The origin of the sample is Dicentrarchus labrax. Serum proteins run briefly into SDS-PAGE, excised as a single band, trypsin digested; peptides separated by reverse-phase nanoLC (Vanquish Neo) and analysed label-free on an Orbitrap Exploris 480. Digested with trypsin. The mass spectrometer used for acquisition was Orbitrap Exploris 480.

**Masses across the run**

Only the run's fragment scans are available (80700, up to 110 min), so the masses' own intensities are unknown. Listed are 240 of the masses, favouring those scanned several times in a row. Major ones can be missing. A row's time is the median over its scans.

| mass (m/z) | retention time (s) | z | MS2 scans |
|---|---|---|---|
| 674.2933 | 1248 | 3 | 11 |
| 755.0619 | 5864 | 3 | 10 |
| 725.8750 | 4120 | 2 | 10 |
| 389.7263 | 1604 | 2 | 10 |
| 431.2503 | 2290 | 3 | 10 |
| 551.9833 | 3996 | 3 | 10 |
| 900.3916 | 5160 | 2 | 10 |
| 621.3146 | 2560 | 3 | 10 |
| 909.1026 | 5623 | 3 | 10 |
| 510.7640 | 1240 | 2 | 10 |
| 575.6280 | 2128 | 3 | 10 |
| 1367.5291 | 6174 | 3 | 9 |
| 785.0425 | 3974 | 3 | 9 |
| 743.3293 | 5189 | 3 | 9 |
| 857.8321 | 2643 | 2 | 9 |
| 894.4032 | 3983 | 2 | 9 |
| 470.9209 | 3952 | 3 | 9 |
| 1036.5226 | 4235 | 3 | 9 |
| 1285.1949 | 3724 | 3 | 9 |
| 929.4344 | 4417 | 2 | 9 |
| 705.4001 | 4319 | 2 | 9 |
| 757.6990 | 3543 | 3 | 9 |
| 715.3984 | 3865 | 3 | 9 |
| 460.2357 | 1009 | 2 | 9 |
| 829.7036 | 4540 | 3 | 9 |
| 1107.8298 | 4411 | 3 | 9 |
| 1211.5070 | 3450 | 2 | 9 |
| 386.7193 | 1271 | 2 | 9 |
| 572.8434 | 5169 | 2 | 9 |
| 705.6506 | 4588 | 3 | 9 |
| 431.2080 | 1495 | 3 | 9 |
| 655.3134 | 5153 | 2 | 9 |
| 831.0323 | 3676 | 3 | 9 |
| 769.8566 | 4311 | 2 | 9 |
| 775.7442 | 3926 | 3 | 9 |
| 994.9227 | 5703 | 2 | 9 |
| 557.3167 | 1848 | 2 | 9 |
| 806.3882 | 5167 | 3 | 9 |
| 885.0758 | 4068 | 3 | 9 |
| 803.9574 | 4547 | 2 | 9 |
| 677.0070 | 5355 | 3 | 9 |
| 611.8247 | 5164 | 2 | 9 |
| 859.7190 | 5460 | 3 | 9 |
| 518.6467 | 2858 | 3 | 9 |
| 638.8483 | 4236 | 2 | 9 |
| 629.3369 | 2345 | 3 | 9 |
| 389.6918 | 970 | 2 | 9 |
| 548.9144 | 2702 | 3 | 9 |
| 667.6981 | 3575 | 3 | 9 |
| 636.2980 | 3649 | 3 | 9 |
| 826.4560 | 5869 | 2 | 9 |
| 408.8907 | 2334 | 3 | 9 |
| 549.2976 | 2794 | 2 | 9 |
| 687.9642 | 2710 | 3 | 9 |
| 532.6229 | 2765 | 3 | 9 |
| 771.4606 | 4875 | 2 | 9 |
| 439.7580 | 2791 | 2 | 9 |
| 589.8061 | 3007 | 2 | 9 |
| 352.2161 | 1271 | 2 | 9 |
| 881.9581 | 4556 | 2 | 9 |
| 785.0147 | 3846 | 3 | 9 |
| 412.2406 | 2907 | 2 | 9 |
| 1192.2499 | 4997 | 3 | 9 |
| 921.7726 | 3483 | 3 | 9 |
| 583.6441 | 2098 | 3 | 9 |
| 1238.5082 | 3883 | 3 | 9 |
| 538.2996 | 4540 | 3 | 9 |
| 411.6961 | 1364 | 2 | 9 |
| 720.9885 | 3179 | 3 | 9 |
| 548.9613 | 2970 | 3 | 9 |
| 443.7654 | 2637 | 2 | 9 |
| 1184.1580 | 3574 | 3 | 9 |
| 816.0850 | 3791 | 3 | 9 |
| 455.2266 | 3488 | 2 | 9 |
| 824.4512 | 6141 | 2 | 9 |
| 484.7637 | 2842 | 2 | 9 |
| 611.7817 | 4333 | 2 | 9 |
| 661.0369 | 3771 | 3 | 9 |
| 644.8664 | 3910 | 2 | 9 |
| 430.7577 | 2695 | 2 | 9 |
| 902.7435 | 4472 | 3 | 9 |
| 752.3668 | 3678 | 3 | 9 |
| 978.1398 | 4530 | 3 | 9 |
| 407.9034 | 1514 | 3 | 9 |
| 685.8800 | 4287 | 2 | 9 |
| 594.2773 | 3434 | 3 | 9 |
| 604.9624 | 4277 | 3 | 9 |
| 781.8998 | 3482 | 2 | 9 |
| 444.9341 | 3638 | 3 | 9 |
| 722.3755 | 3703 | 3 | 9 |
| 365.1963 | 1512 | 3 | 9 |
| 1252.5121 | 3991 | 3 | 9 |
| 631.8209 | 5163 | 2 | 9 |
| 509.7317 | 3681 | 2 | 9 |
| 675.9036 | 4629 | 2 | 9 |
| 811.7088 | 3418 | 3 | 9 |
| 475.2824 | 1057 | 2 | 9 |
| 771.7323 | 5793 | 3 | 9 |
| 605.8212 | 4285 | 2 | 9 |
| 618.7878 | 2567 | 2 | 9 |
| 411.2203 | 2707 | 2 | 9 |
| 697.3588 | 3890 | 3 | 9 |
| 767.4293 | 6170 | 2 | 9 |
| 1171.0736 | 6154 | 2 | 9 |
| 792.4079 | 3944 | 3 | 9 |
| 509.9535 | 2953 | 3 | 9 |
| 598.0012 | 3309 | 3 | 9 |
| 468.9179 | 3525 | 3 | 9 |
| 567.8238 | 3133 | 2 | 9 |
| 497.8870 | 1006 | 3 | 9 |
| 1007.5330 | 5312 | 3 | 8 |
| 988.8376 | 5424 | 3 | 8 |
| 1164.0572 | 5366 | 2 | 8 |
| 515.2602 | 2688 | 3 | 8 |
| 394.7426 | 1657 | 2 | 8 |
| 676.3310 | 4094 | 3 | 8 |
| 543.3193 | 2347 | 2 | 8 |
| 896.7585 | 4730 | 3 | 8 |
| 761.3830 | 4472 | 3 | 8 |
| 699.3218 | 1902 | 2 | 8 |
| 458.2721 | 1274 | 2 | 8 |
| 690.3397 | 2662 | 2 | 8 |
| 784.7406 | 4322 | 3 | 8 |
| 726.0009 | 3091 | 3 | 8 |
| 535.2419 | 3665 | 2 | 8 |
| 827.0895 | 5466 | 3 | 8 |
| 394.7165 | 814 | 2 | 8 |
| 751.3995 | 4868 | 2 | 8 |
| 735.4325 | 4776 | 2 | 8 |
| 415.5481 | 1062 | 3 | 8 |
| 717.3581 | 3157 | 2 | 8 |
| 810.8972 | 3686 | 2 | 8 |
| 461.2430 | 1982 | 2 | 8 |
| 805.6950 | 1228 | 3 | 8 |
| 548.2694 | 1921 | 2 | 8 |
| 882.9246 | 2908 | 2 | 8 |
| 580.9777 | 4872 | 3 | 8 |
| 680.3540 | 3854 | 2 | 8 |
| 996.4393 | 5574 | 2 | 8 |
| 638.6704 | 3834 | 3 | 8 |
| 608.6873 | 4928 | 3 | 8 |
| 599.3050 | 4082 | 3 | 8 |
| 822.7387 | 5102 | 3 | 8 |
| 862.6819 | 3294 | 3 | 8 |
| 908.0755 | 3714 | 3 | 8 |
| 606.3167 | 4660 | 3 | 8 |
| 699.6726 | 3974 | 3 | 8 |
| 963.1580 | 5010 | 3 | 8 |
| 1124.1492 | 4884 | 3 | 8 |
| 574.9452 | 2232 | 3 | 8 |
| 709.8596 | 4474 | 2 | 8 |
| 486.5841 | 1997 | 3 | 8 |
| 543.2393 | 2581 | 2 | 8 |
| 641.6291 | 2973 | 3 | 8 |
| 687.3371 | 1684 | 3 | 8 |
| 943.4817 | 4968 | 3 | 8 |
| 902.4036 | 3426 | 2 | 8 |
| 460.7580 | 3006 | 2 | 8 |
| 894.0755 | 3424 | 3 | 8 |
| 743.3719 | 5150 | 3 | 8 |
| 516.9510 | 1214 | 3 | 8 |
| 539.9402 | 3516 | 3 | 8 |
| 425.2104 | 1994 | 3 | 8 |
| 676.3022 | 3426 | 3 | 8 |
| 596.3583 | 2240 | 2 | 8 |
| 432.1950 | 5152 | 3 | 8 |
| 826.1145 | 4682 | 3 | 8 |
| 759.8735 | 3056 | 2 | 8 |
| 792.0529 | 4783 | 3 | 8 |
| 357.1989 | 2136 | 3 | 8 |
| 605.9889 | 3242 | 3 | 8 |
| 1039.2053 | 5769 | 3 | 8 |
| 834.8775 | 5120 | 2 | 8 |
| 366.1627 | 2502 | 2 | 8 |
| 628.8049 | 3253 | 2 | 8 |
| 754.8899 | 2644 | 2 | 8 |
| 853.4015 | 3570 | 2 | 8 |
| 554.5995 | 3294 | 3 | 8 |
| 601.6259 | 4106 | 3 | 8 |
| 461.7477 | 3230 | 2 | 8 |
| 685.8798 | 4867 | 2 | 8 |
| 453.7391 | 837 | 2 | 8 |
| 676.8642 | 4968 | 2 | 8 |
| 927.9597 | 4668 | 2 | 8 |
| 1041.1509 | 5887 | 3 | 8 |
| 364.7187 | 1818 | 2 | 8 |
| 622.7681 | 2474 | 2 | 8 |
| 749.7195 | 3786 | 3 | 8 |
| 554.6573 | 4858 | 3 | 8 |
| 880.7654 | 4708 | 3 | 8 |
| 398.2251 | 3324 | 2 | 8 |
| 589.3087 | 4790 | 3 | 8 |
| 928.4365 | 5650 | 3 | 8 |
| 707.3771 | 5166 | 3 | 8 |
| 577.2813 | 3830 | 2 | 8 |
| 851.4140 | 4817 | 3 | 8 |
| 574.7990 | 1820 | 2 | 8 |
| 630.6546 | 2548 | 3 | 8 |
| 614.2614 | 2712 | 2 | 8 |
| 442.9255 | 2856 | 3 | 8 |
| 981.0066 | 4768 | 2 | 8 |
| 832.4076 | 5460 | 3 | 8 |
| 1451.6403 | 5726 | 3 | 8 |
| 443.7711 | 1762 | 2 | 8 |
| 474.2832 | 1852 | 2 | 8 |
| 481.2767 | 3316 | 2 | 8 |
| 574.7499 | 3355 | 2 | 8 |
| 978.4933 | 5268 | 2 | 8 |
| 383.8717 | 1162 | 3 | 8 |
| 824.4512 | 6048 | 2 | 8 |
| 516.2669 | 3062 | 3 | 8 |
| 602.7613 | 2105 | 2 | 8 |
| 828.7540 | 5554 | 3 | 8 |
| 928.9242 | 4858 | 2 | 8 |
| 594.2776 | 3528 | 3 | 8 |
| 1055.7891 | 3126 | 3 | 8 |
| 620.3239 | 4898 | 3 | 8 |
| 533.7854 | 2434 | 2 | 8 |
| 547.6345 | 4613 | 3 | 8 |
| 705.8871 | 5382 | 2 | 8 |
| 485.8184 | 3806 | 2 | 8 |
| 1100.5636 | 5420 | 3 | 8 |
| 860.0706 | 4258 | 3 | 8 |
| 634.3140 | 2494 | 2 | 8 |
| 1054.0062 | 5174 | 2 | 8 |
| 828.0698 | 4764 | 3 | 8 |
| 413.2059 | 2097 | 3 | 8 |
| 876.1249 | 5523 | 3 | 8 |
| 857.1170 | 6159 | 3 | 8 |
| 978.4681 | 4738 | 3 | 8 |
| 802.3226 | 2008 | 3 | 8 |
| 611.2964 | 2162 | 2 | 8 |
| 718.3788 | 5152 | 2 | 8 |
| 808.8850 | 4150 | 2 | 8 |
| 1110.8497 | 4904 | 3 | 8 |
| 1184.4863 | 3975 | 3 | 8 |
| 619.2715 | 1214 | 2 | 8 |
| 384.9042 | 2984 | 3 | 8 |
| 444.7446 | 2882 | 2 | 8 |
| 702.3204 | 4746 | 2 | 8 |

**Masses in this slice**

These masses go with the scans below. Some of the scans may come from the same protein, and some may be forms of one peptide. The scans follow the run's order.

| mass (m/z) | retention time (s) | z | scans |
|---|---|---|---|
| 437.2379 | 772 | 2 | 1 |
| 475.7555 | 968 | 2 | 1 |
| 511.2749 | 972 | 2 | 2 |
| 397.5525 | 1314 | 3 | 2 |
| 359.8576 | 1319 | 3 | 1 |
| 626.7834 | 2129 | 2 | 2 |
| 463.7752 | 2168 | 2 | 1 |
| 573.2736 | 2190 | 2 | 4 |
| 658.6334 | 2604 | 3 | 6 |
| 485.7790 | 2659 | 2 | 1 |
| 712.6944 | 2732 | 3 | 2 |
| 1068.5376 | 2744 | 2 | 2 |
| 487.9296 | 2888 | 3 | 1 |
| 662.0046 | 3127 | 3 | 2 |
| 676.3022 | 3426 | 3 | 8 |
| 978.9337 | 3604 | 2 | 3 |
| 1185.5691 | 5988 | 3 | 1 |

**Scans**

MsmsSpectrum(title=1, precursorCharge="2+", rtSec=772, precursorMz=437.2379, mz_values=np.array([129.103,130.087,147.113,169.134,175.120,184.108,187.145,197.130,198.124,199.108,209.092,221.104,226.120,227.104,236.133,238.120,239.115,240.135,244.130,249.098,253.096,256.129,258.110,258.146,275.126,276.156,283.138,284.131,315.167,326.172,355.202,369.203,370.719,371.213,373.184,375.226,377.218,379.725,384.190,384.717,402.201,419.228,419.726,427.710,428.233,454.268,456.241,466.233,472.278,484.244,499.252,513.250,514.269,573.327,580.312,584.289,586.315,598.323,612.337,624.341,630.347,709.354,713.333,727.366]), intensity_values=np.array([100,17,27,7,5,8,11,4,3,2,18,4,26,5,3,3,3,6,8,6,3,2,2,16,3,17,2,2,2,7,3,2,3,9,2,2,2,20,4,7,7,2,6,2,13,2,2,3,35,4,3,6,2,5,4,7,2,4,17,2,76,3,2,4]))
Match: DKGTPVEK, confident, 99%
Labelled peaks: 147.11 y1, 276.16 y2, 375.23 y3, 472.28 y4, 573.33 y5, 630.35 y6, 379.73 y7++, 244.13 b2, 402.20 b4, 499.25 b5, 598.32 b6, 727.37 b7, 129.10 y1-H2O, 130.09 y1-NH3, 258.15 y2-H2O, 454.27 y4-H2O, 612.34 y6-H2O, 370.72 y7-H2O++, 371.21 y7-NH3++, 226.12 b2-H2O, 227.10 b2-NH3, 283.14 b3-H2O, 384.19 b4-H2O, 580.31 b6-H2O, 709.35 b7-H2O, 428.23 precursor-H2O++, 169.13 internal PV-CO, 197.13 internal PV, 199.11 internal TP, 238.12 internal GTP-H2O, 256.13 internal GTP, 326.17 internal PVE, 355.20 internal GTPV

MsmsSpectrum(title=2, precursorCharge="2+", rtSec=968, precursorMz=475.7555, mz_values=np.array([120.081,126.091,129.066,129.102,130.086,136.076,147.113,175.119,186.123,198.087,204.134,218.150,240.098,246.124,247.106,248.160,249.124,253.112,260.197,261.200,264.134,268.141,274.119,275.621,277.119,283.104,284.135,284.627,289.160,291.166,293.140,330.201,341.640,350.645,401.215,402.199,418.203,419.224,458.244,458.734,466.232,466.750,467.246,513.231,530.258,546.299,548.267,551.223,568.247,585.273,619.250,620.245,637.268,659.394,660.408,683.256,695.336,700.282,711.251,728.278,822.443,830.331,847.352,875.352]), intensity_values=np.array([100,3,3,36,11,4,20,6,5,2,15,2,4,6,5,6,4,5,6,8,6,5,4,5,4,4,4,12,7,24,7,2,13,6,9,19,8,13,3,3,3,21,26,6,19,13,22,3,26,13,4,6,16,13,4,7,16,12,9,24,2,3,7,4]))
Match: QYLKENR, fairly confident, 95%
Labelled peaks: 175.12 y1, 289.16 y2, 418.20 y3, 546.30 y4, 659.39 y5, 330.20 y5++, 822.44 y6, 274.12 b2-H2O, 264.13 a2, 466.75 precursor-H2O++, 467.25 precursor-NH3++, 136.08 Y immonium

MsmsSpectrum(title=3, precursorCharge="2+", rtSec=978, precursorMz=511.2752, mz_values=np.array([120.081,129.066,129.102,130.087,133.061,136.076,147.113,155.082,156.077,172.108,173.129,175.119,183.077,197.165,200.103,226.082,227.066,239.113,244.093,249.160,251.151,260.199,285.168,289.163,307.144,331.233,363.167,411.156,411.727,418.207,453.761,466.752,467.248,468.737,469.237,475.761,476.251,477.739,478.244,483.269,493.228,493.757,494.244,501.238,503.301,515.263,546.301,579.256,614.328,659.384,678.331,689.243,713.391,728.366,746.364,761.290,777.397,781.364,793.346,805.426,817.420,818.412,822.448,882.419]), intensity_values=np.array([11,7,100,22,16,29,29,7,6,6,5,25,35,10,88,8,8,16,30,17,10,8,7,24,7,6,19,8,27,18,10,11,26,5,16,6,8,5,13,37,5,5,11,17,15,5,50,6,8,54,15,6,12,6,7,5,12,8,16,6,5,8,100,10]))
Compared with scan 2, this peptide measures about 71.04 Da heavier. The peaks in common include scan 2's y1, y2, y3, y4, y5 and y6.
Match: AQYLKENR, confident, 99%
Labelled peaks: 175.12 y1, 289.16 y2, 418.21 y3, 546.30 y4, 659.38 y5, 822.45 y6, 411.73 y6++, 475.76 y7++, 200.10 b2, 363.17 b3, 476.25 b4, 805.43 y6-NH3, 466.75 y7-H2O++, 467.25 y7-NH3++, 183.08 b2-NH3, 172.11 a2, 226.08 internal EN-H2O, 244.09 internal EN, 136.08 Y immonium

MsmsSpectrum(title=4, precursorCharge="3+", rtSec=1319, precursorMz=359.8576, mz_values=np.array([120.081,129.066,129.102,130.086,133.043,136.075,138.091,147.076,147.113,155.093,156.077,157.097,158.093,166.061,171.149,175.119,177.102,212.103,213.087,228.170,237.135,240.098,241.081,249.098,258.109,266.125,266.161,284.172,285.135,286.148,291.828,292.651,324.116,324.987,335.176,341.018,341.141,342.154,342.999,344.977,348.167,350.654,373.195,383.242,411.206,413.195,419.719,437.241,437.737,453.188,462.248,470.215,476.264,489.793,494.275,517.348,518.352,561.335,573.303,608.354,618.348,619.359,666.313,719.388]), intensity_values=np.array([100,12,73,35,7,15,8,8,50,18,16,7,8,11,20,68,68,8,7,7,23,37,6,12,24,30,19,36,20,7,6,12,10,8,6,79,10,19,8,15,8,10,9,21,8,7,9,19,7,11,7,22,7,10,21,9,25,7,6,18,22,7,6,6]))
Match: GFHQPQVHK, confident, 99%
Labelled peaks: 147.11 y1, 284.17 y2, 383.24 y3, 608.35 y5, 437.24 y7++, 291.83 y7+++, 342.15 b3, 470.22 b4, 348.17 b6++, 129.10 y1-H2O, 130.09 y1-NH3, 266.16 y2-H2O, 494.28 y4-NH3, 719.39 y6-NH3, 453.19 b4-NH3, 177.10 a2, 413.20 internal FHQ, 462.25 internal PQVH, 120.08 F immonium

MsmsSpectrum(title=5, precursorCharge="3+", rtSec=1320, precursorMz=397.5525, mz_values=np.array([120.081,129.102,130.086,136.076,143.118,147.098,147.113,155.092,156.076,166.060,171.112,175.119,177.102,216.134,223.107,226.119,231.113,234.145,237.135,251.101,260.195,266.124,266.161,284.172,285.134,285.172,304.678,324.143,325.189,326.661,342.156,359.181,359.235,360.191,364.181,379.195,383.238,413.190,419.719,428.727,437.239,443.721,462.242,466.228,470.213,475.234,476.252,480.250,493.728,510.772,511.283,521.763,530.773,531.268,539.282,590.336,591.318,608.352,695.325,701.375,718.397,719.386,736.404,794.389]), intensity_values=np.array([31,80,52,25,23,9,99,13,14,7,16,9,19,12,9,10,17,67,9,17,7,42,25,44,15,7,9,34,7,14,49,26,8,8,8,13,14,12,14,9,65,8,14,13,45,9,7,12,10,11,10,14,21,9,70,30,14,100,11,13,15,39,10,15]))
Relative to scan 4, the neutral mass is about 113.08 Da heavier. The peaks in common include that scan's y1, y2, y3, y5 and y7++.
Match: IGFHQPQVHK, confident, 99%
Labelled peaks: 147.11 y1, 284.17 y2, 383.24 y3, 608.35 y5, 304.68 y5++, 736.40 y6, 437.24 y7++, 510.77 y8++, 539.28 y9++, 171.11 b2, 129.10 y1-H2O, 130.09 y1-NH3, 266.16 y2-H2O, 591.32 y5-NH3, 719.39 y6-NH3, 360.19 y6-NH3++, 428.73 y7-NH3++, 530.77 y9-NH3++, 143.12 a2, 226.12 internal QP, 237.14 internal VH, 266.12 internal HQ, 285.13 internal FH, 325.19 internal PQV, 342.16 internal GFH, 413.19 internal FHQ, 462.24 internal PQVH, 470.21 internal GFHQ, 120.08 F immonium

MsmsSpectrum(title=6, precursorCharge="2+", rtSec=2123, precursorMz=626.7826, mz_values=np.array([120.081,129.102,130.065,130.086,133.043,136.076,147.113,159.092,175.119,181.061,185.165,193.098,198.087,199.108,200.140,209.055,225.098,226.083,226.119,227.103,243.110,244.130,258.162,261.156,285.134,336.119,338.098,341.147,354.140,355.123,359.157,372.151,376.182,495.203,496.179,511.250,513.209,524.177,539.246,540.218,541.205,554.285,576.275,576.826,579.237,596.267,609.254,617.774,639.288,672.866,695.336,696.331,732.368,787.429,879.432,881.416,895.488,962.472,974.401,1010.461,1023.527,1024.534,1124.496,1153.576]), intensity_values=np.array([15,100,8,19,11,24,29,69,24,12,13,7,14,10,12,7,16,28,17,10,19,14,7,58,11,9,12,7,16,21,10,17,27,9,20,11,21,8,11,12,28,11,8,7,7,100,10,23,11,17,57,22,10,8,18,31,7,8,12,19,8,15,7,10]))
Match: QNEWVGYDNK, confident, 99%
Labelled peaks: 147.11 y1, 261.16 y2, 376.18 y3, 539.25 y4, 596.27 y5, 695.34 y6, 881.42 y7, 1010.46 y8, 1124.50 y9, 243.11 b2, 372.15 b3, 129.10 y1-H2O, 130.09 y1-NH3, 244.13 y2-NH3, 359.16 y3-NH3, 579.24 y5-NH3, 225.10 b2-H2O, 226.08 b2-NH3, 354.14 b3-H2O, 355.12 b3-NH3, 540.22 b4-H2O, 541.21 b4-NH3, 639.29 b5-H2O, 974.40 b8-H2O, 617.77 precursor-H2O++, 336.12 internal GYD, 136.08 Y immonium, 159.09 W immonium

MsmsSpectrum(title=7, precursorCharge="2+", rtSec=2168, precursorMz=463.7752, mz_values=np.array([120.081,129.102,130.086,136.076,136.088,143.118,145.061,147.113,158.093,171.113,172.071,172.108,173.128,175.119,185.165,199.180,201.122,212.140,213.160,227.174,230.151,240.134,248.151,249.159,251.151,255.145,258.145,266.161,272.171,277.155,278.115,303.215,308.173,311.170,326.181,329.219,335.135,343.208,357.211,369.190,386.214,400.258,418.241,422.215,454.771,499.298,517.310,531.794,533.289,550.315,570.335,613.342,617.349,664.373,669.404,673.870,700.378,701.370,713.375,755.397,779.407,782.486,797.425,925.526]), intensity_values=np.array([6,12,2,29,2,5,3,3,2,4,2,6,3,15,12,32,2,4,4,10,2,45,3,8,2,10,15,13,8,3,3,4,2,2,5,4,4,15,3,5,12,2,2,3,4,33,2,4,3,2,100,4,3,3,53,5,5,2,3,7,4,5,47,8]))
Match: GSLVAINPR, confident, 99%
Labelled peaks: 175.12 y1, 272.17 y2, 386.21 y3, 499.30 y4, 570.34 y5, 669.40 y6, 782.49 y7, 145.06 b2, 258.15 b3, 357.21 b4, 158.09 y1-NH3, 255.15 y2-NH3, 369.19 y3-NH3, 277.16 y5-NH3++, 240.13 b3-H2O, 230.15 a3, 329.22 a4, 454.77 precursor-H2O++, 143.12 internal VA-CO, 171.11 internal VA, 173.13 internal SL-CO, 185.17 internal LV-CO, 201.12 internal SL, 213.16 internal LV

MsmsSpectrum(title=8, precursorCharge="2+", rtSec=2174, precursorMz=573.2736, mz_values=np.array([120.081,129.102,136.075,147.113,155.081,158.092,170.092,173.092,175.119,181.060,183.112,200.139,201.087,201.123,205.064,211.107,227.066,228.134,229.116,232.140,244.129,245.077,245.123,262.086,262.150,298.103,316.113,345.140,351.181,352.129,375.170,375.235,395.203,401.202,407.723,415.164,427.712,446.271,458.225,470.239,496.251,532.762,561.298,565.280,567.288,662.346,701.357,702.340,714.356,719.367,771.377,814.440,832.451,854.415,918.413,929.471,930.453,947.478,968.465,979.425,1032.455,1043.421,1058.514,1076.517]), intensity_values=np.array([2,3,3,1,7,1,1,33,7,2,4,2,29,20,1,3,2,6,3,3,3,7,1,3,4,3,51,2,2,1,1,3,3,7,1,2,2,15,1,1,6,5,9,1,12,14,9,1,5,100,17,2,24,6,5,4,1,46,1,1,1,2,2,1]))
Match: LNM[Oxidation]GFATYGR, confident, 99%
Labelled peaks: 175.12 y1, 232.14 y2, 395.20 y3, 496.25 y4, 567.29 y5, 714.36 y6, 771.38 y7, 918.41 y8, 1032.46 y9, 228.13 b2, 375.17 b3, 158.09 y1-NH3, 854.42 y8-CH4SO, 211.11 b2-NH3, 415.16 b4-NH3, 200.14 a2, 120.08 F immonium, 136.08 Y immonium

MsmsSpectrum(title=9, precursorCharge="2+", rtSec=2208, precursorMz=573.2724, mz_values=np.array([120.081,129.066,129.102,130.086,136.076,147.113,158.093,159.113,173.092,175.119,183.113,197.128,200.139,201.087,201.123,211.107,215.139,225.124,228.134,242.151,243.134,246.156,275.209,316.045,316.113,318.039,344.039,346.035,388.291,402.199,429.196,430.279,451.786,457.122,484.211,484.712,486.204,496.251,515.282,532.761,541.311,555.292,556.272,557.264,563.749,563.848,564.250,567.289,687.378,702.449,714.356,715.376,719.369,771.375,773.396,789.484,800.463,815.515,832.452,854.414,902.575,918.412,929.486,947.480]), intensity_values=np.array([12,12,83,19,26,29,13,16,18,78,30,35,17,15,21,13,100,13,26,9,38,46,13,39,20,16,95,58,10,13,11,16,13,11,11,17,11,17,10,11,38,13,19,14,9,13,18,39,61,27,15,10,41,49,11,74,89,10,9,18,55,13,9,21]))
Same precursor as scan 8. Recurring here: scan 8's b2, y1, y4, y5, y6, y7 and y8.
Match: LNM[Oxidation]GFATYGR, confident, 99%
Labelled peaks: 175.12 y1, 496.25 y4, 567.29 y5, 714.36 y6, 771.38 y7, 918.41 y8, 228.13 b2, 158.09 y1-NH3, 854.41 y8-CH4SO, 211.11 b2-NH3, 200.14 a2, 120.08 F immonium, 136.08 Y immonium

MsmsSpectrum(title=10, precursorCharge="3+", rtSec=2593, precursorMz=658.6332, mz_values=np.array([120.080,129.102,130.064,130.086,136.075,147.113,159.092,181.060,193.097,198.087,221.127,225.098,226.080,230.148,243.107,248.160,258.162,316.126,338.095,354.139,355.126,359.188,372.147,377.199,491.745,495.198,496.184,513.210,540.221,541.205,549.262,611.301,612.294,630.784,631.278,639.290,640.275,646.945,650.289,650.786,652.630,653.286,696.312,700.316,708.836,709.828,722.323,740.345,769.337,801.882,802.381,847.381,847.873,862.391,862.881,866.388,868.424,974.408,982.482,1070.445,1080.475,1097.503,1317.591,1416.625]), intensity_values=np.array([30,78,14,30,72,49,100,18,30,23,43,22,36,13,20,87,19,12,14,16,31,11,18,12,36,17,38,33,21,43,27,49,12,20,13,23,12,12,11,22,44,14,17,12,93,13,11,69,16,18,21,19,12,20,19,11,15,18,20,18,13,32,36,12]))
Compared with scan 6, the neutral mass is about 721.33 Da heavier. Recurring here: that scan's b2, b3 and y1. Moved by the same mass: that scan's y2 to 982.48 (y8 here), y3 to 1097.50 (y9 here), y5 to 1317.59 (y11 here).
Match: QNEWVGYDNKESFETK, confident, 99%
Labelled peaks: 147.11 y1, 248.16 y2, 377.20 y3, 611.30 y5, 740.35 y6, 868.42 y7, 982.48 y8, 491.75 y8++, 1097.50 y9, 549.26 y9++, 630.78 y10++, 1317.59 y11, 708.84 y12++, 801.88 y13++, 866.39 y14++, 243.11 b2, 372.15 b3, 129.10 y1-H2O, 130.09 y1-NH3, 230.15 y2-H2O, 359.19 y3-H2O, 722.32 y6-H2O, 1080.48 y9-NH3, 650.29 y11-H2O++, 650.79 y11-NH3++, 700.32 y12-NH3++, 225.10 b2-H2O, 226.08 b2-NH3, 354.14 b3-H2O, 355.13 b3-NH3, 540.22 b4-H2O, 541.21 b4-NH3, 639.29 b5-H2O, 640.28 b5-NH3, 696.31 b6-H2O, 974.41 b8-H2O, 652.63 precursor-H2O+++, 316.13 internal EW, 120.08 F immonium, 136.08 Y immonium, 159.09 W immonium, 802.38 y13++ isotope

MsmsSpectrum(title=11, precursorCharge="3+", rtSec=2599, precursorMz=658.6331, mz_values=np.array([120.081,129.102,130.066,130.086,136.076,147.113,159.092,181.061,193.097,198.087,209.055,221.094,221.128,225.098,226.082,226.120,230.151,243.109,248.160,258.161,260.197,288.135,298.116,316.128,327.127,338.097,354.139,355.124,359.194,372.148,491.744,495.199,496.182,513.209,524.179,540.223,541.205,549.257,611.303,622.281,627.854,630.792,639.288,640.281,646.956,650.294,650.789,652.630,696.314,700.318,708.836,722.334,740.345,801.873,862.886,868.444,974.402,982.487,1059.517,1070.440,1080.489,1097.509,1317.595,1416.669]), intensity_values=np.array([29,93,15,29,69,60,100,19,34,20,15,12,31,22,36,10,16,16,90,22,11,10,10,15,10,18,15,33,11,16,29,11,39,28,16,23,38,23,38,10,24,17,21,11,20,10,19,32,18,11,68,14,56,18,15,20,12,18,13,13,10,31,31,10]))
The same precursor as scan 10 and at about the same time. Shared peaks include scan 10's y8, y8++, y9, y9++, y10++, y11, y12++ and y13++.
Match: QNEWVGYDNKESFETK, confident, 99%
Labelled peaks: 147.11 y1, 248.16 y2, 611.30 y5, 740.35 y6, 868.44 y7, 982.49 y8, 491.74 y8++, 1097.51 y9, 549.26 y9++, 630.79 y10++, 1317.60 y11, 1416.67 y12, 708.84 y12++, 801.87 y13++, 243.11 b2, 372.15 b3, 129.10 y1-H2O, 130.09 y1-NH3, 230.15 y2-H2O, 359.19 y3-H2O, 722.33 y6-H2O, 1080.49 y9-NH3, 622.28 y10-NH3++, 650.29 y11-H2O++, 650.79 y11-NH3++, 700.32 y12-NH3++, 225.10 b2-H2O, 226.08 b2-NH3, 354.14 b3-H2O, 355.12 b3-NH3, 540.22 b4-H2O, 541.21 b4-NH3, 639.29 b5-H2O, 640.28 b5-NH3, 696.31 b6-H2O, 974.40 b8-H2O, 652.63 precursor-H2O+++, 193.10 internal GY-CO, 221.09 internal GY, 288.14 internal EW-CO, 298.12 internal EW-H2O, 316.13 internal EW, 120.08 F immonium, 136.08 Y immonium, 159.09 W immonium

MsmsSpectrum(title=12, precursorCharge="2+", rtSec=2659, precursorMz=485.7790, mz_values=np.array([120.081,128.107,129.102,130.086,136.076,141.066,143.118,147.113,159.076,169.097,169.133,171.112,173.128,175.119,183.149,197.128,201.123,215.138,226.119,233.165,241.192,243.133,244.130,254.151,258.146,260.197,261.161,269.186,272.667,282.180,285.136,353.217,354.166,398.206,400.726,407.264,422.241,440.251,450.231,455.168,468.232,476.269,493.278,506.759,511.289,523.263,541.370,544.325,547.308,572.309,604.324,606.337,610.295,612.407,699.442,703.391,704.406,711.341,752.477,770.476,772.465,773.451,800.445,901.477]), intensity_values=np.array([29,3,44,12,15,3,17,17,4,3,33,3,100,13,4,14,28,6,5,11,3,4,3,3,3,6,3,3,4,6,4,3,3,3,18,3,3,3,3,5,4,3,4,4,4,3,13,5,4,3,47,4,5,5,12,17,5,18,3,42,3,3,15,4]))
Match: GIPVGAVAMR, confident, 99%
Labelled peaks: 175.12 y1, 476.27 y4, 547.31 y5, 604.32 y6, 703.39 y7, 800.45 y8, 400.73 y8++, 171.11 b2, 143.12 a2, 254.15 internal PVG
Probable second peptide in the scan: SIASAPALIK/2 at m/z 485.80, with 147.11 y1, 201.12 b2, 260.20 y2, 541.37 y5, 612.41 y6, 699.44 y7, 770.48 y8

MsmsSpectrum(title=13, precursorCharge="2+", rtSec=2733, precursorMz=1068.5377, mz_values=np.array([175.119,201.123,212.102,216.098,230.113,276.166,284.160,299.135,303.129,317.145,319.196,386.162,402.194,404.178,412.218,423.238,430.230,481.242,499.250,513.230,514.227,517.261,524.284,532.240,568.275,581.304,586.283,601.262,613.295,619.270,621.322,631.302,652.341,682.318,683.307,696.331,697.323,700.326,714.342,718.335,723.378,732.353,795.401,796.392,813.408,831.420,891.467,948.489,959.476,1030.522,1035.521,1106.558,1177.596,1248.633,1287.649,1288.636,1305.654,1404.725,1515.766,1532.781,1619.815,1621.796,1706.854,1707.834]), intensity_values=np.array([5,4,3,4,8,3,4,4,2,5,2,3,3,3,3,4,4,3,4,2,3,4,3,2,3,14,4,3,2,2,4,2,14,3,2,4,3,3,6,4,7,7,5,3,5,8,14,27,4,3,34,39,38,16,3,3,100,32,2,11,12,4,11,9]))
Match: LSTQSSQVGAAASGPAAAGTFTR, confident, 99%
Labelled peaks: 175.12 y1, 276.17 y2, 423.24 y3, 524.28 y4, 581.30 y5, 652.34 y6, 723.38 y7, 891.47 y9, 948.49 y10, 1035.52 y11, 1106.56 y12, 1177.60 y13, 1248.63 y14, 1305.65 y15, 1404.73 y16, 1532.78 y17, 1619.82 y18, 1706.85 y19, 201.12 b2, 430.23 b4, 517.26 b5, 732.35 b7, 831.42 b8, 959.48 b10, 1030.52 b11, 1287.65 y15-H2O, 1288.64 y15-NH3, 1515.77 y17-NH3, 284.16 b3-H2O, 412.22 b4-H2O, 499.25 b5-H2O, 586.28 b6-H2O, 714.34 b7-H2O, 813.41 b8-H2O, 212.10 internal TQ-H2O, 216.10 internal QS, 230.11 internal TQ, 299.14 internal STQ-H2O, 303.13 internal QSS, 317.15 internal STQ, 404.18 internal STQS

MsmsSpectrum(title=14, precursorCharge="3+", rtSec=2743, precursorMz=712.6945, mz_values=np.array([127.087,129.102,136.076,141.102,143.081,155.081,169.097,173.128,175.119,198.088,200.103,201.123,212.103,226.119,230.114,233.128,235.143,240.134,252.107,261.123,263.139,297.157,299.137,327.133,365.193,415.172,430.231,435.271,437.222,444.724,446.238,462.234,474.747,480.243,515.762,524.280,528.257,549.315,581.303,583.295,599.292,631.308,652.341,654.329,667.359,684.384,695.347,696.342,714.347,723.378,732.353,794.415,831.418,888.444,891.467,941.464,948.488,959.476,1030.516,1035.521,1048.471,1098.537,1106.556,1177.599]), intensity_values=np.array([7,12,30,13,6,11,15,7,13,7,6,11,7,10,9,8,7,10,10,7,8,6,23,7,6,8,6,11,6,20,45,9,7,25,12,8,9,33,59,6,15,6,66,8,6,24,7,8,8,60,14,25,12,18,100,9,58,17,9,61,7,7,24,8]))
The same neutral mass as scan 13, in a different charge state and at about the same time. Recurring here: scan 13's y5, y6, y7, y9, y10, y11, y12 and y13.
Match: LSTQSSQVGAAASGPAAAGTFTR, confident, 99%
Labelled peaks: 175.12 y1, 524.28 y4, 581.30 y5, 652.34 y6, 723.38 y7, 794.42 y8, 891.47 y9, 446.24 y9++, 948.49 y10, 474.75 y10++, 1035.52 y11, 1106.56 y12, 1177.60 y13, 201.12 b2, 430.23 b4, 732.35 b7, 831.42 b8, 888.44 b9, 959.48 b10, 1030.52 b11, 714.35 b7-H2O, 941.46 b10-H2O, 173.13 a2, 127.09 internal GP-CO, 141.10 internal PA-CO, 143.08 internal AA, 155.08 internal GP, 169.10 internal PA, 200.10 internal GAA, 212.10 internal TQ-H2O, 226.12 internal GPA, 230.11 internal TQ, 240.13 internal PAA, 297.16 internal GPAA

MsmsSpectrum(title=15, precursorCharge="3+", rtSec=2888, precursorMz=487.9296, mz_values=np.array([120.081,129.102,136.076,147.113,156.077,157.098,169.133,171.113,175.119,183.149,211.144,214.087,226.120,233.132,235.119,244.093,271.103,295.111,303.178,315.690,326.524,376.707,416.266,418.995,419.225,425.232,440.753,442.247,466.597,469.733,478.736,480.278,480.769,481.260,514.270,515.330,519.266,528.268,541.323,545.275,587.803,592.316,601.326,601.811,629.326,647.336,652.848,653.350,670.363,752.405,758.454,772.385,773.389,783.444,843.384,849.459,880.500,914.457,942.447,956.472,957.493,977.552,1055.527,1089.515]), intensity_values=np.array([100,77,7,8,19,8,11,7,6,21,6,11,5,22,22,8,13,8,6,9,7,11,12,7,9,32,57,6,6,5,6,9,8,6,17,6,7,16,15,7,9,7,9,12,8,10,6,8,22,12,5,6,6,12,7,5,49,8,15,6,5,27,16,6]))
Match: M[Oxidation]LESNIDKVLAGR, fairly confident, 90%
Labelled peaks: 175.12 y1, 303.18 y3, 416.27 y4, 515.33 y5, 758.45 y7, 601.33 y11++, 233.13 a2, 466.60 precursor-CH4SO+++

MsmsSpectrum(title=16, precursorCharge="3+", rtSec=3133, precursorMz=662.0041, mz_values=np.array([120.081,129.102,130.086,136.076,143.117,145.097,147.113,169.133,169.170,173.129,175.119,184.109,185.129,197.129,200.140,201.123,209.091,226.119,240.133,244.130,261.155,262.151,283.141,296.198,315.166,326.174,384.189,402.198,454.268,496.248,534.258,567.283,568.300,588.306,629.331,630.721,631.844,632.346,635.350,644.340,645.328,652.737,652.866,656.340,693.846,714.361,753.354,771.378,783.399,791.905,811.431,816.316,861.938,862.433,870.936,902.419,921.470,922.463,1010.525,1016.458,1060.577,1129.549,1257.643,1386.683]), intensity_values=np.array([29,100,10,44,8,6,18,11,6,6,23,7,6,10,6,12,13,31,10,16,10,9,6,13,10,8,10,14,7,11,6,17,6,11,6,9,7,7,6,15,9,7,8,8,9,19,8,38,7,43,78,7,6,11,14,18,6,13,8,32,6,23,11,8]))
Compared with scan 1, the neutral mass is about 1110.53 Da heavier. Recurring here: that scan's b2 and b4. Moved by the same mass: that scan's y1 to 1257.64 (y11 here), y2 to 1386.68 (y12 here).
Match: DKGTPVEKLNMGFATYGR, confident, 99%
Labelled peaks: 175.12 y1, 496.25 y4, 567.28 y5, 714.36 y6, 771.38 y7, 902.42 y8, 1016.46 y9, 1129.55 y10, 1257.64 y11, 629.33 y11++, 1386.68 y12, 693.85 y12++, 791.91 y14++, 870.94 y16++, 244.13 b2, 402.20 b4, 783.40 y14-NH3++, 861.94 y16-H2O++, 862.43 y16-NH3++, 226.12 b2-H2O, 283.14 b3-H2O, 384.19 b4-H2O, 169.13 internal PV-CO, 197.13 internal PV, 454.27 internal PVEK, 120.08 F immonium, 136.08 Y immonium

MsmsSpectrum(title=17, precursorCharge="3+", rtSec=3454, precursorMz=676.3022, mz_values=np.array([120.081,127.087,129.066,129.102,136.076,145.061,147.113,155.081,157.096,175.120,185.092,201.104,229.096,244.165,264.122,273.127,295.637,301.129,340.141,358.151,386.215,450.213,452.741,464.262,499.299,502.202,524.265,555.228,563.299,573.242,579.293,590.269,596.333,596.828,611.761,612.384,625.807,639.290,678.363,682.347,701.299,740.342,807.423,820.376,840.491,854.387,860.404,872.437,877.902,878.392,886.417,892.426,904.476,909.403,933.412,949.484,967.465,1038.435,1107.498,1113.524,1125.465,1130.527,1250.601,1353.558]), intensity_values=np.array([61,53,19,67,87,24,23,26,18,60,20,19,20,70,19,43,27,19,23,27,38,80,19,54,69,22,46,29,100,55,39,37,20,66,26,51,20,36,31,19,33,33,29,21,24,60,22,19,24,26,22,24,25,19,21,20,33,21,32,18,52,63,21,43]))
Match: GSQDTGDHVYLNTDFAMR, confident, 99%
Labelled peaks: 175.12 y1, 524.27 y4, 639.29 y5, 740.34 y6, 854.39 y7, 967.47 y8, 1130.53 y9, 820.38 y14++, 877.90 y15++, 145.06 b2, 1113.52 y9-NH3, 933.41 y16-NH3++, 120.08 F immonium, 136.08 Y immonium
Probable second peptide in the scan: GPQYYHYESPMILAM[Oxidation]GR/3 at m/z 676.98, with 155.08 b2, 450.21 y4, 563.30 y5, 807.42 y7, 904.48 y8, 1038.44 b8, 1125.47 b9, 1353.56 b11

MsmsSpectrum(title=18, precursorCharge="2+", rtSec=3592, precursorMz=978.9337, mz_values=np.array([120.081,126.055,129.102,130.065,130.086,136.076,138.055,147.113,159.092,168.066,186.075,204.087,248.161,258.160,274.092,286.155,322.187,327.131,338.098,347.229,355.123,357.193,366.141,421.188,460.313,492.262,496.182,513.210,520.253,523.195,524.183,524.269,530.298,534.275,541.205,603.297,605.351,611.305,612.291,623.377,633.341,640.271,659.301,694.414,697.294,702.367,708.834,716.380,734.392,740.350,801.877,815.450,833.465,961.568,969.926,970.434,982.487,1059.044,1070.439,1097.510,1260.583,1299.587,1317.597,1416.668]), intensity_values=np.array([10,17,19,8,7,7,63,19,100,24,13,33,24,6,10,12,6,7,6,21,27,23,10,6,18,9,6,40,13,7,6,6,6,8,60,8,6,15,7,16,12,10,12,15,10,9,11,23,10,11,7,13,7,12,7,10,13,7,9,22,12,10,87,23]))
Relative to scan 11, this peptide measures about 17.02 Da lighter. Recurring here: scan 11's y5, y6, y8, y9, y11, y12, y12++ and y13++. Shifted by that mass: that scan's b3 to 355.12.
Match: [Gln->pyro-Glu]-QNEWVGYDNKESFETK, confident, 99%
Labelled peaks: 147.11 y1, 248.16 y2, 524.27 y4, 611.31 y5, 740.35 y6, 982.49 y8, 1097.51 y9, 1260.58 y10, 1317.60 y11, 659.30 y11++, 1416.67 y12, 708.83 y12++, 801.88 y13++, 355.12 b3, 541.21 b4, 640.27 b5, 697.29 b6, 129.10 y1-H2O, 130.09 y1-NH3, 1299.59 y11-H2O, 338.10 b3-NH3, 523.20 b4-H2O, 524.18 b4-NH3, 327.13 a3, 513.21 a4, 969.93 precursor-H2O++, 258.16 internal WV-CO, 286.16 internal WV, 120.08 F immonium, 136.08 Y immonium, 159.09 W immonium, 970.43 precursor-H2O++ isotope

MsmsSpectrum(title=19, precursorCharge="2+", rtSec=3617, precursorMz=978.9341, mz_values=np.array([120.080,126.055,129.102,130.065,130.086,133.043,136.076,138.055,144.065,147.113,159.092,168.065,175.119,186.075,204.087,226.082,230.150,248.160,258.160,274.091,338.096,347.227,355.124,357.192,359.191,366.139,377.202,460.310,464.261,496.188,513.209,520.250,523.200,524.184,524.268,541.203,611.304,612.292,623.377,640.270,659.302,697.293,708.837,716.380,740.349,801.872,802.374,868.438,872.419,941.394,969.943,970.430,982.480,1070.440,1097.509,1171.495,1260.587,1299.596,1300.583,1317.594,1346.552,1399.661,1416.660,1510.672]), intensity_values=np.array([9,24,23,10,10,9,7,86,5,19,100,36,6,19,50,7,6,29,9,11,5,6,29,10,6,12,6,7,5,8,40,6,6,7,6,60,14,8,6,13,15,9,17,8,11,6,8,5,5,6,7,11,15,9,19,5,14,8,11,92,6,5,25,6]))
The same precursor as scan 18 and at about the same time. Shared peaks include scan 18's y6, y8, y9, y11, y11++, y12, y12++ and y13++.
Match: [Gln->pyro-Glu]-QNEWVGYDNKESFETK, confident, 99%
Labelled peaks: 147.11 y1, 248.16 y2, 377.20 y3, 524.27 y4, 611.30 y5, 740.35 y6, 868.44 y7, 982.48 y8, 1097.51 y9, 1317.59 y11, 659.30 y11++, 1416.66 y12, 708.84 y12++, 801.87 y13++, 226.08 b2, 355.12 b3, 541.20 b4, 640.27 b5, 697.29 b6, 1346.55 b11, 129.10 y1-H2O, 130.09 y1-NH3, 230.15 y2-H2O, 359.19 y3-H2O, 1299.60 y11-H2O, 338.10 b3-NH3, 513.21 a4, 120.08 F immonium, 136.08 Y immonium, 159.09 W immonium, 802.37 y13++ isotope

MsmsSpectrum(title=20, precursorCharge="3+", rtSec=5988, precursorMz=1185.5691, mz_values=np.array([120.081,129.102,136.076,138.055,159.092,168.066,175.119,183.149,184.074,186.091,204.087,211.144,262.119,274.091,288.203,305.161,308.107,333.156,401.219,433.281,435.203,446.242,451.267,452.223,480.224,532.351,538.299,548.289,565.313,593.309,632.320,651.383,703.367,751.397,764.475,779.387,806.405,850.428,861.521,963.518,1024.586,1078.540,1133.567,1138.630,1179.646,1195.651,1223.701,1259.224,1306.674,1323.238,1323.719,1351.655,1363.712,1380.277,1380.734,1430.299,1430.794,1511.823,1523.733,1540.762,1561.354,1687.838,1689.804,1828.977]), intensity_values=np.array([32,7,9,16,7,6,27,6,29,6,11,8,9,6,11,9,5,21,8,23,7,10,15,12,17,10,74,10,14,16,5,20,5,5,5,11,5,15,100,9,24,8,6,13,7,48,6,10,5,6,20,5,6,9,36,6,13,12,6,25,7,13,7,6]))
Match: FGGAFIWALDLDDFNGQFC[Carbamidomethyl]GQGNYPLISYLR, confident, 99%
Labelled peaks: 175.12 y1, 288.20 y2, 451.27 y3, 538.30 y4, 651.38 y5, 764.48 y6, 861.52 y7, 1024.59 y8, 1138.63 y9, 1195.65 y10, 1323.72 y11, 1380.73 y12, 1540.76 y13, 1687.84 y14, 262.12 b3, 333.16 b4, 480.22 b5, 593.31 b6, 779.39 b7, 850.43 b8, 963.52 b9, 1078.54 b10, 1306.67 y11-NH3, 1363.71 y12-NH3, 1523.73 y13-NH3, 305.16 a4, 565.31 a6, 751.40 a7, 183.15 internal PL-CO, 211.14 internal PL, 308.11 internal FC[Carbamidomethyl], 120.08 F immonium, 136.08 Y immonium, 159.09 W immonium

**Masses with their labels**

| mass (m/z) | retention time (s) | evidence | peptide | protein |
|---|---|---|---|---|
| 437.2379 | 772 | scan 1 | DKGTPVEK | chitinase (A0A8C4EXT0) |
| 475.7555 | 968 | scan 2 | QYLKENR | chitinase (A0A8C4EXT0) |
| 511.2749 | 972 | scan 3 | AQYLKENR | chitinase (A0A8C4EXT0) |
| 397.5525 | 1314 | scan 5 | IGFHQPQVHK | thiopurine S-methyltransferase (A0A8C4GSQ7) |
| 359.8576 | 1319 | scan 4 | GFHQPQVHK | thiopurine S-methyltransferase (A0A8C4GSQ7) |
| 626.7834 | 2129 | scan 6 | QNEWVGYDNK | chitinase (A0A8C4EXT0) |
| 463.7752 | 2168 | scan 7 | GSLVAINPR | thiopurine S-methyltransferase (A0A8C4GSQ7) |
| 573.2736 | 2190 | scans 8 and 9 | LNM[Oxidation]GFATYGR | chitinase (A0A8C4EXT0) |
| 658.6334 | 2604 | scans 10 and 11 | QNEWVGYDNKESFETK | chitinase (A0A8C4EXT0) |
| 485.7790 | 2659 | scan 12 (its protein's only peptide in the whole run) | GIPVGAVAMR | Sushi domain-containing protein (A0A8C4H4R6) (rests on one peptide) |
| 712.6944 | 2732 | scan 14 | LSTQSSQVGAAASGPAAAGTFTR | chitinase (A0A8C4EXT0) |
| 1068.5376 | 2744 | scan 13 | LSTQSSQVGAAASGPAAAGTFTR | chitinase (A0A8C4EXT0) |
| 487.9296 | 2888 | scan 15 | M[Oxidation]LESNIDKVLAGR | thiopurine S-methyltransferase (A0A8C4GSQ7) |
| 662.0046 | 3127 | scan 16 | DKGTPVEKLNMGFATYGR | chitinase (A0A8C4EXT0) |
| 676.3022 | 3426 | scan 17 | GSQDTGDHVYLNTDFAMR | chitinase (A0A8C4EXT0) |
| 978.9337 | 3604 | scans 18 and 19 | [Gln->pyro-Glu]-QNEWVGYDNKESFETK | chitinase (A0A8C4EXT0) |
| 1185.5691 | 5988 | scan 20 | FGGAFIWALDLDDFNGQFC[Carbamidomethyl]GQGNYPLISYLR | chitinase (A0A8C4EXT0) |

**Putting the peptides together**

- Scans 1, 2, 3, 6, 8, 9, 10, 11, 13, 14, 16, 17, 18, 19 and 20: 10 peptides of chitinase (A0A8C4EXT0). These scans cover residues 231-248, 252-269, 273-295, 328-343 and 345-383 of its 480 residues.
- Scans 4, 5, 7 and 15: 4 peptides of thiopurine S-methyltransferase (LOC127357923, A0A8C4GSQ7). These scans cover residues 54-76 and 169-177 of its 263 residues.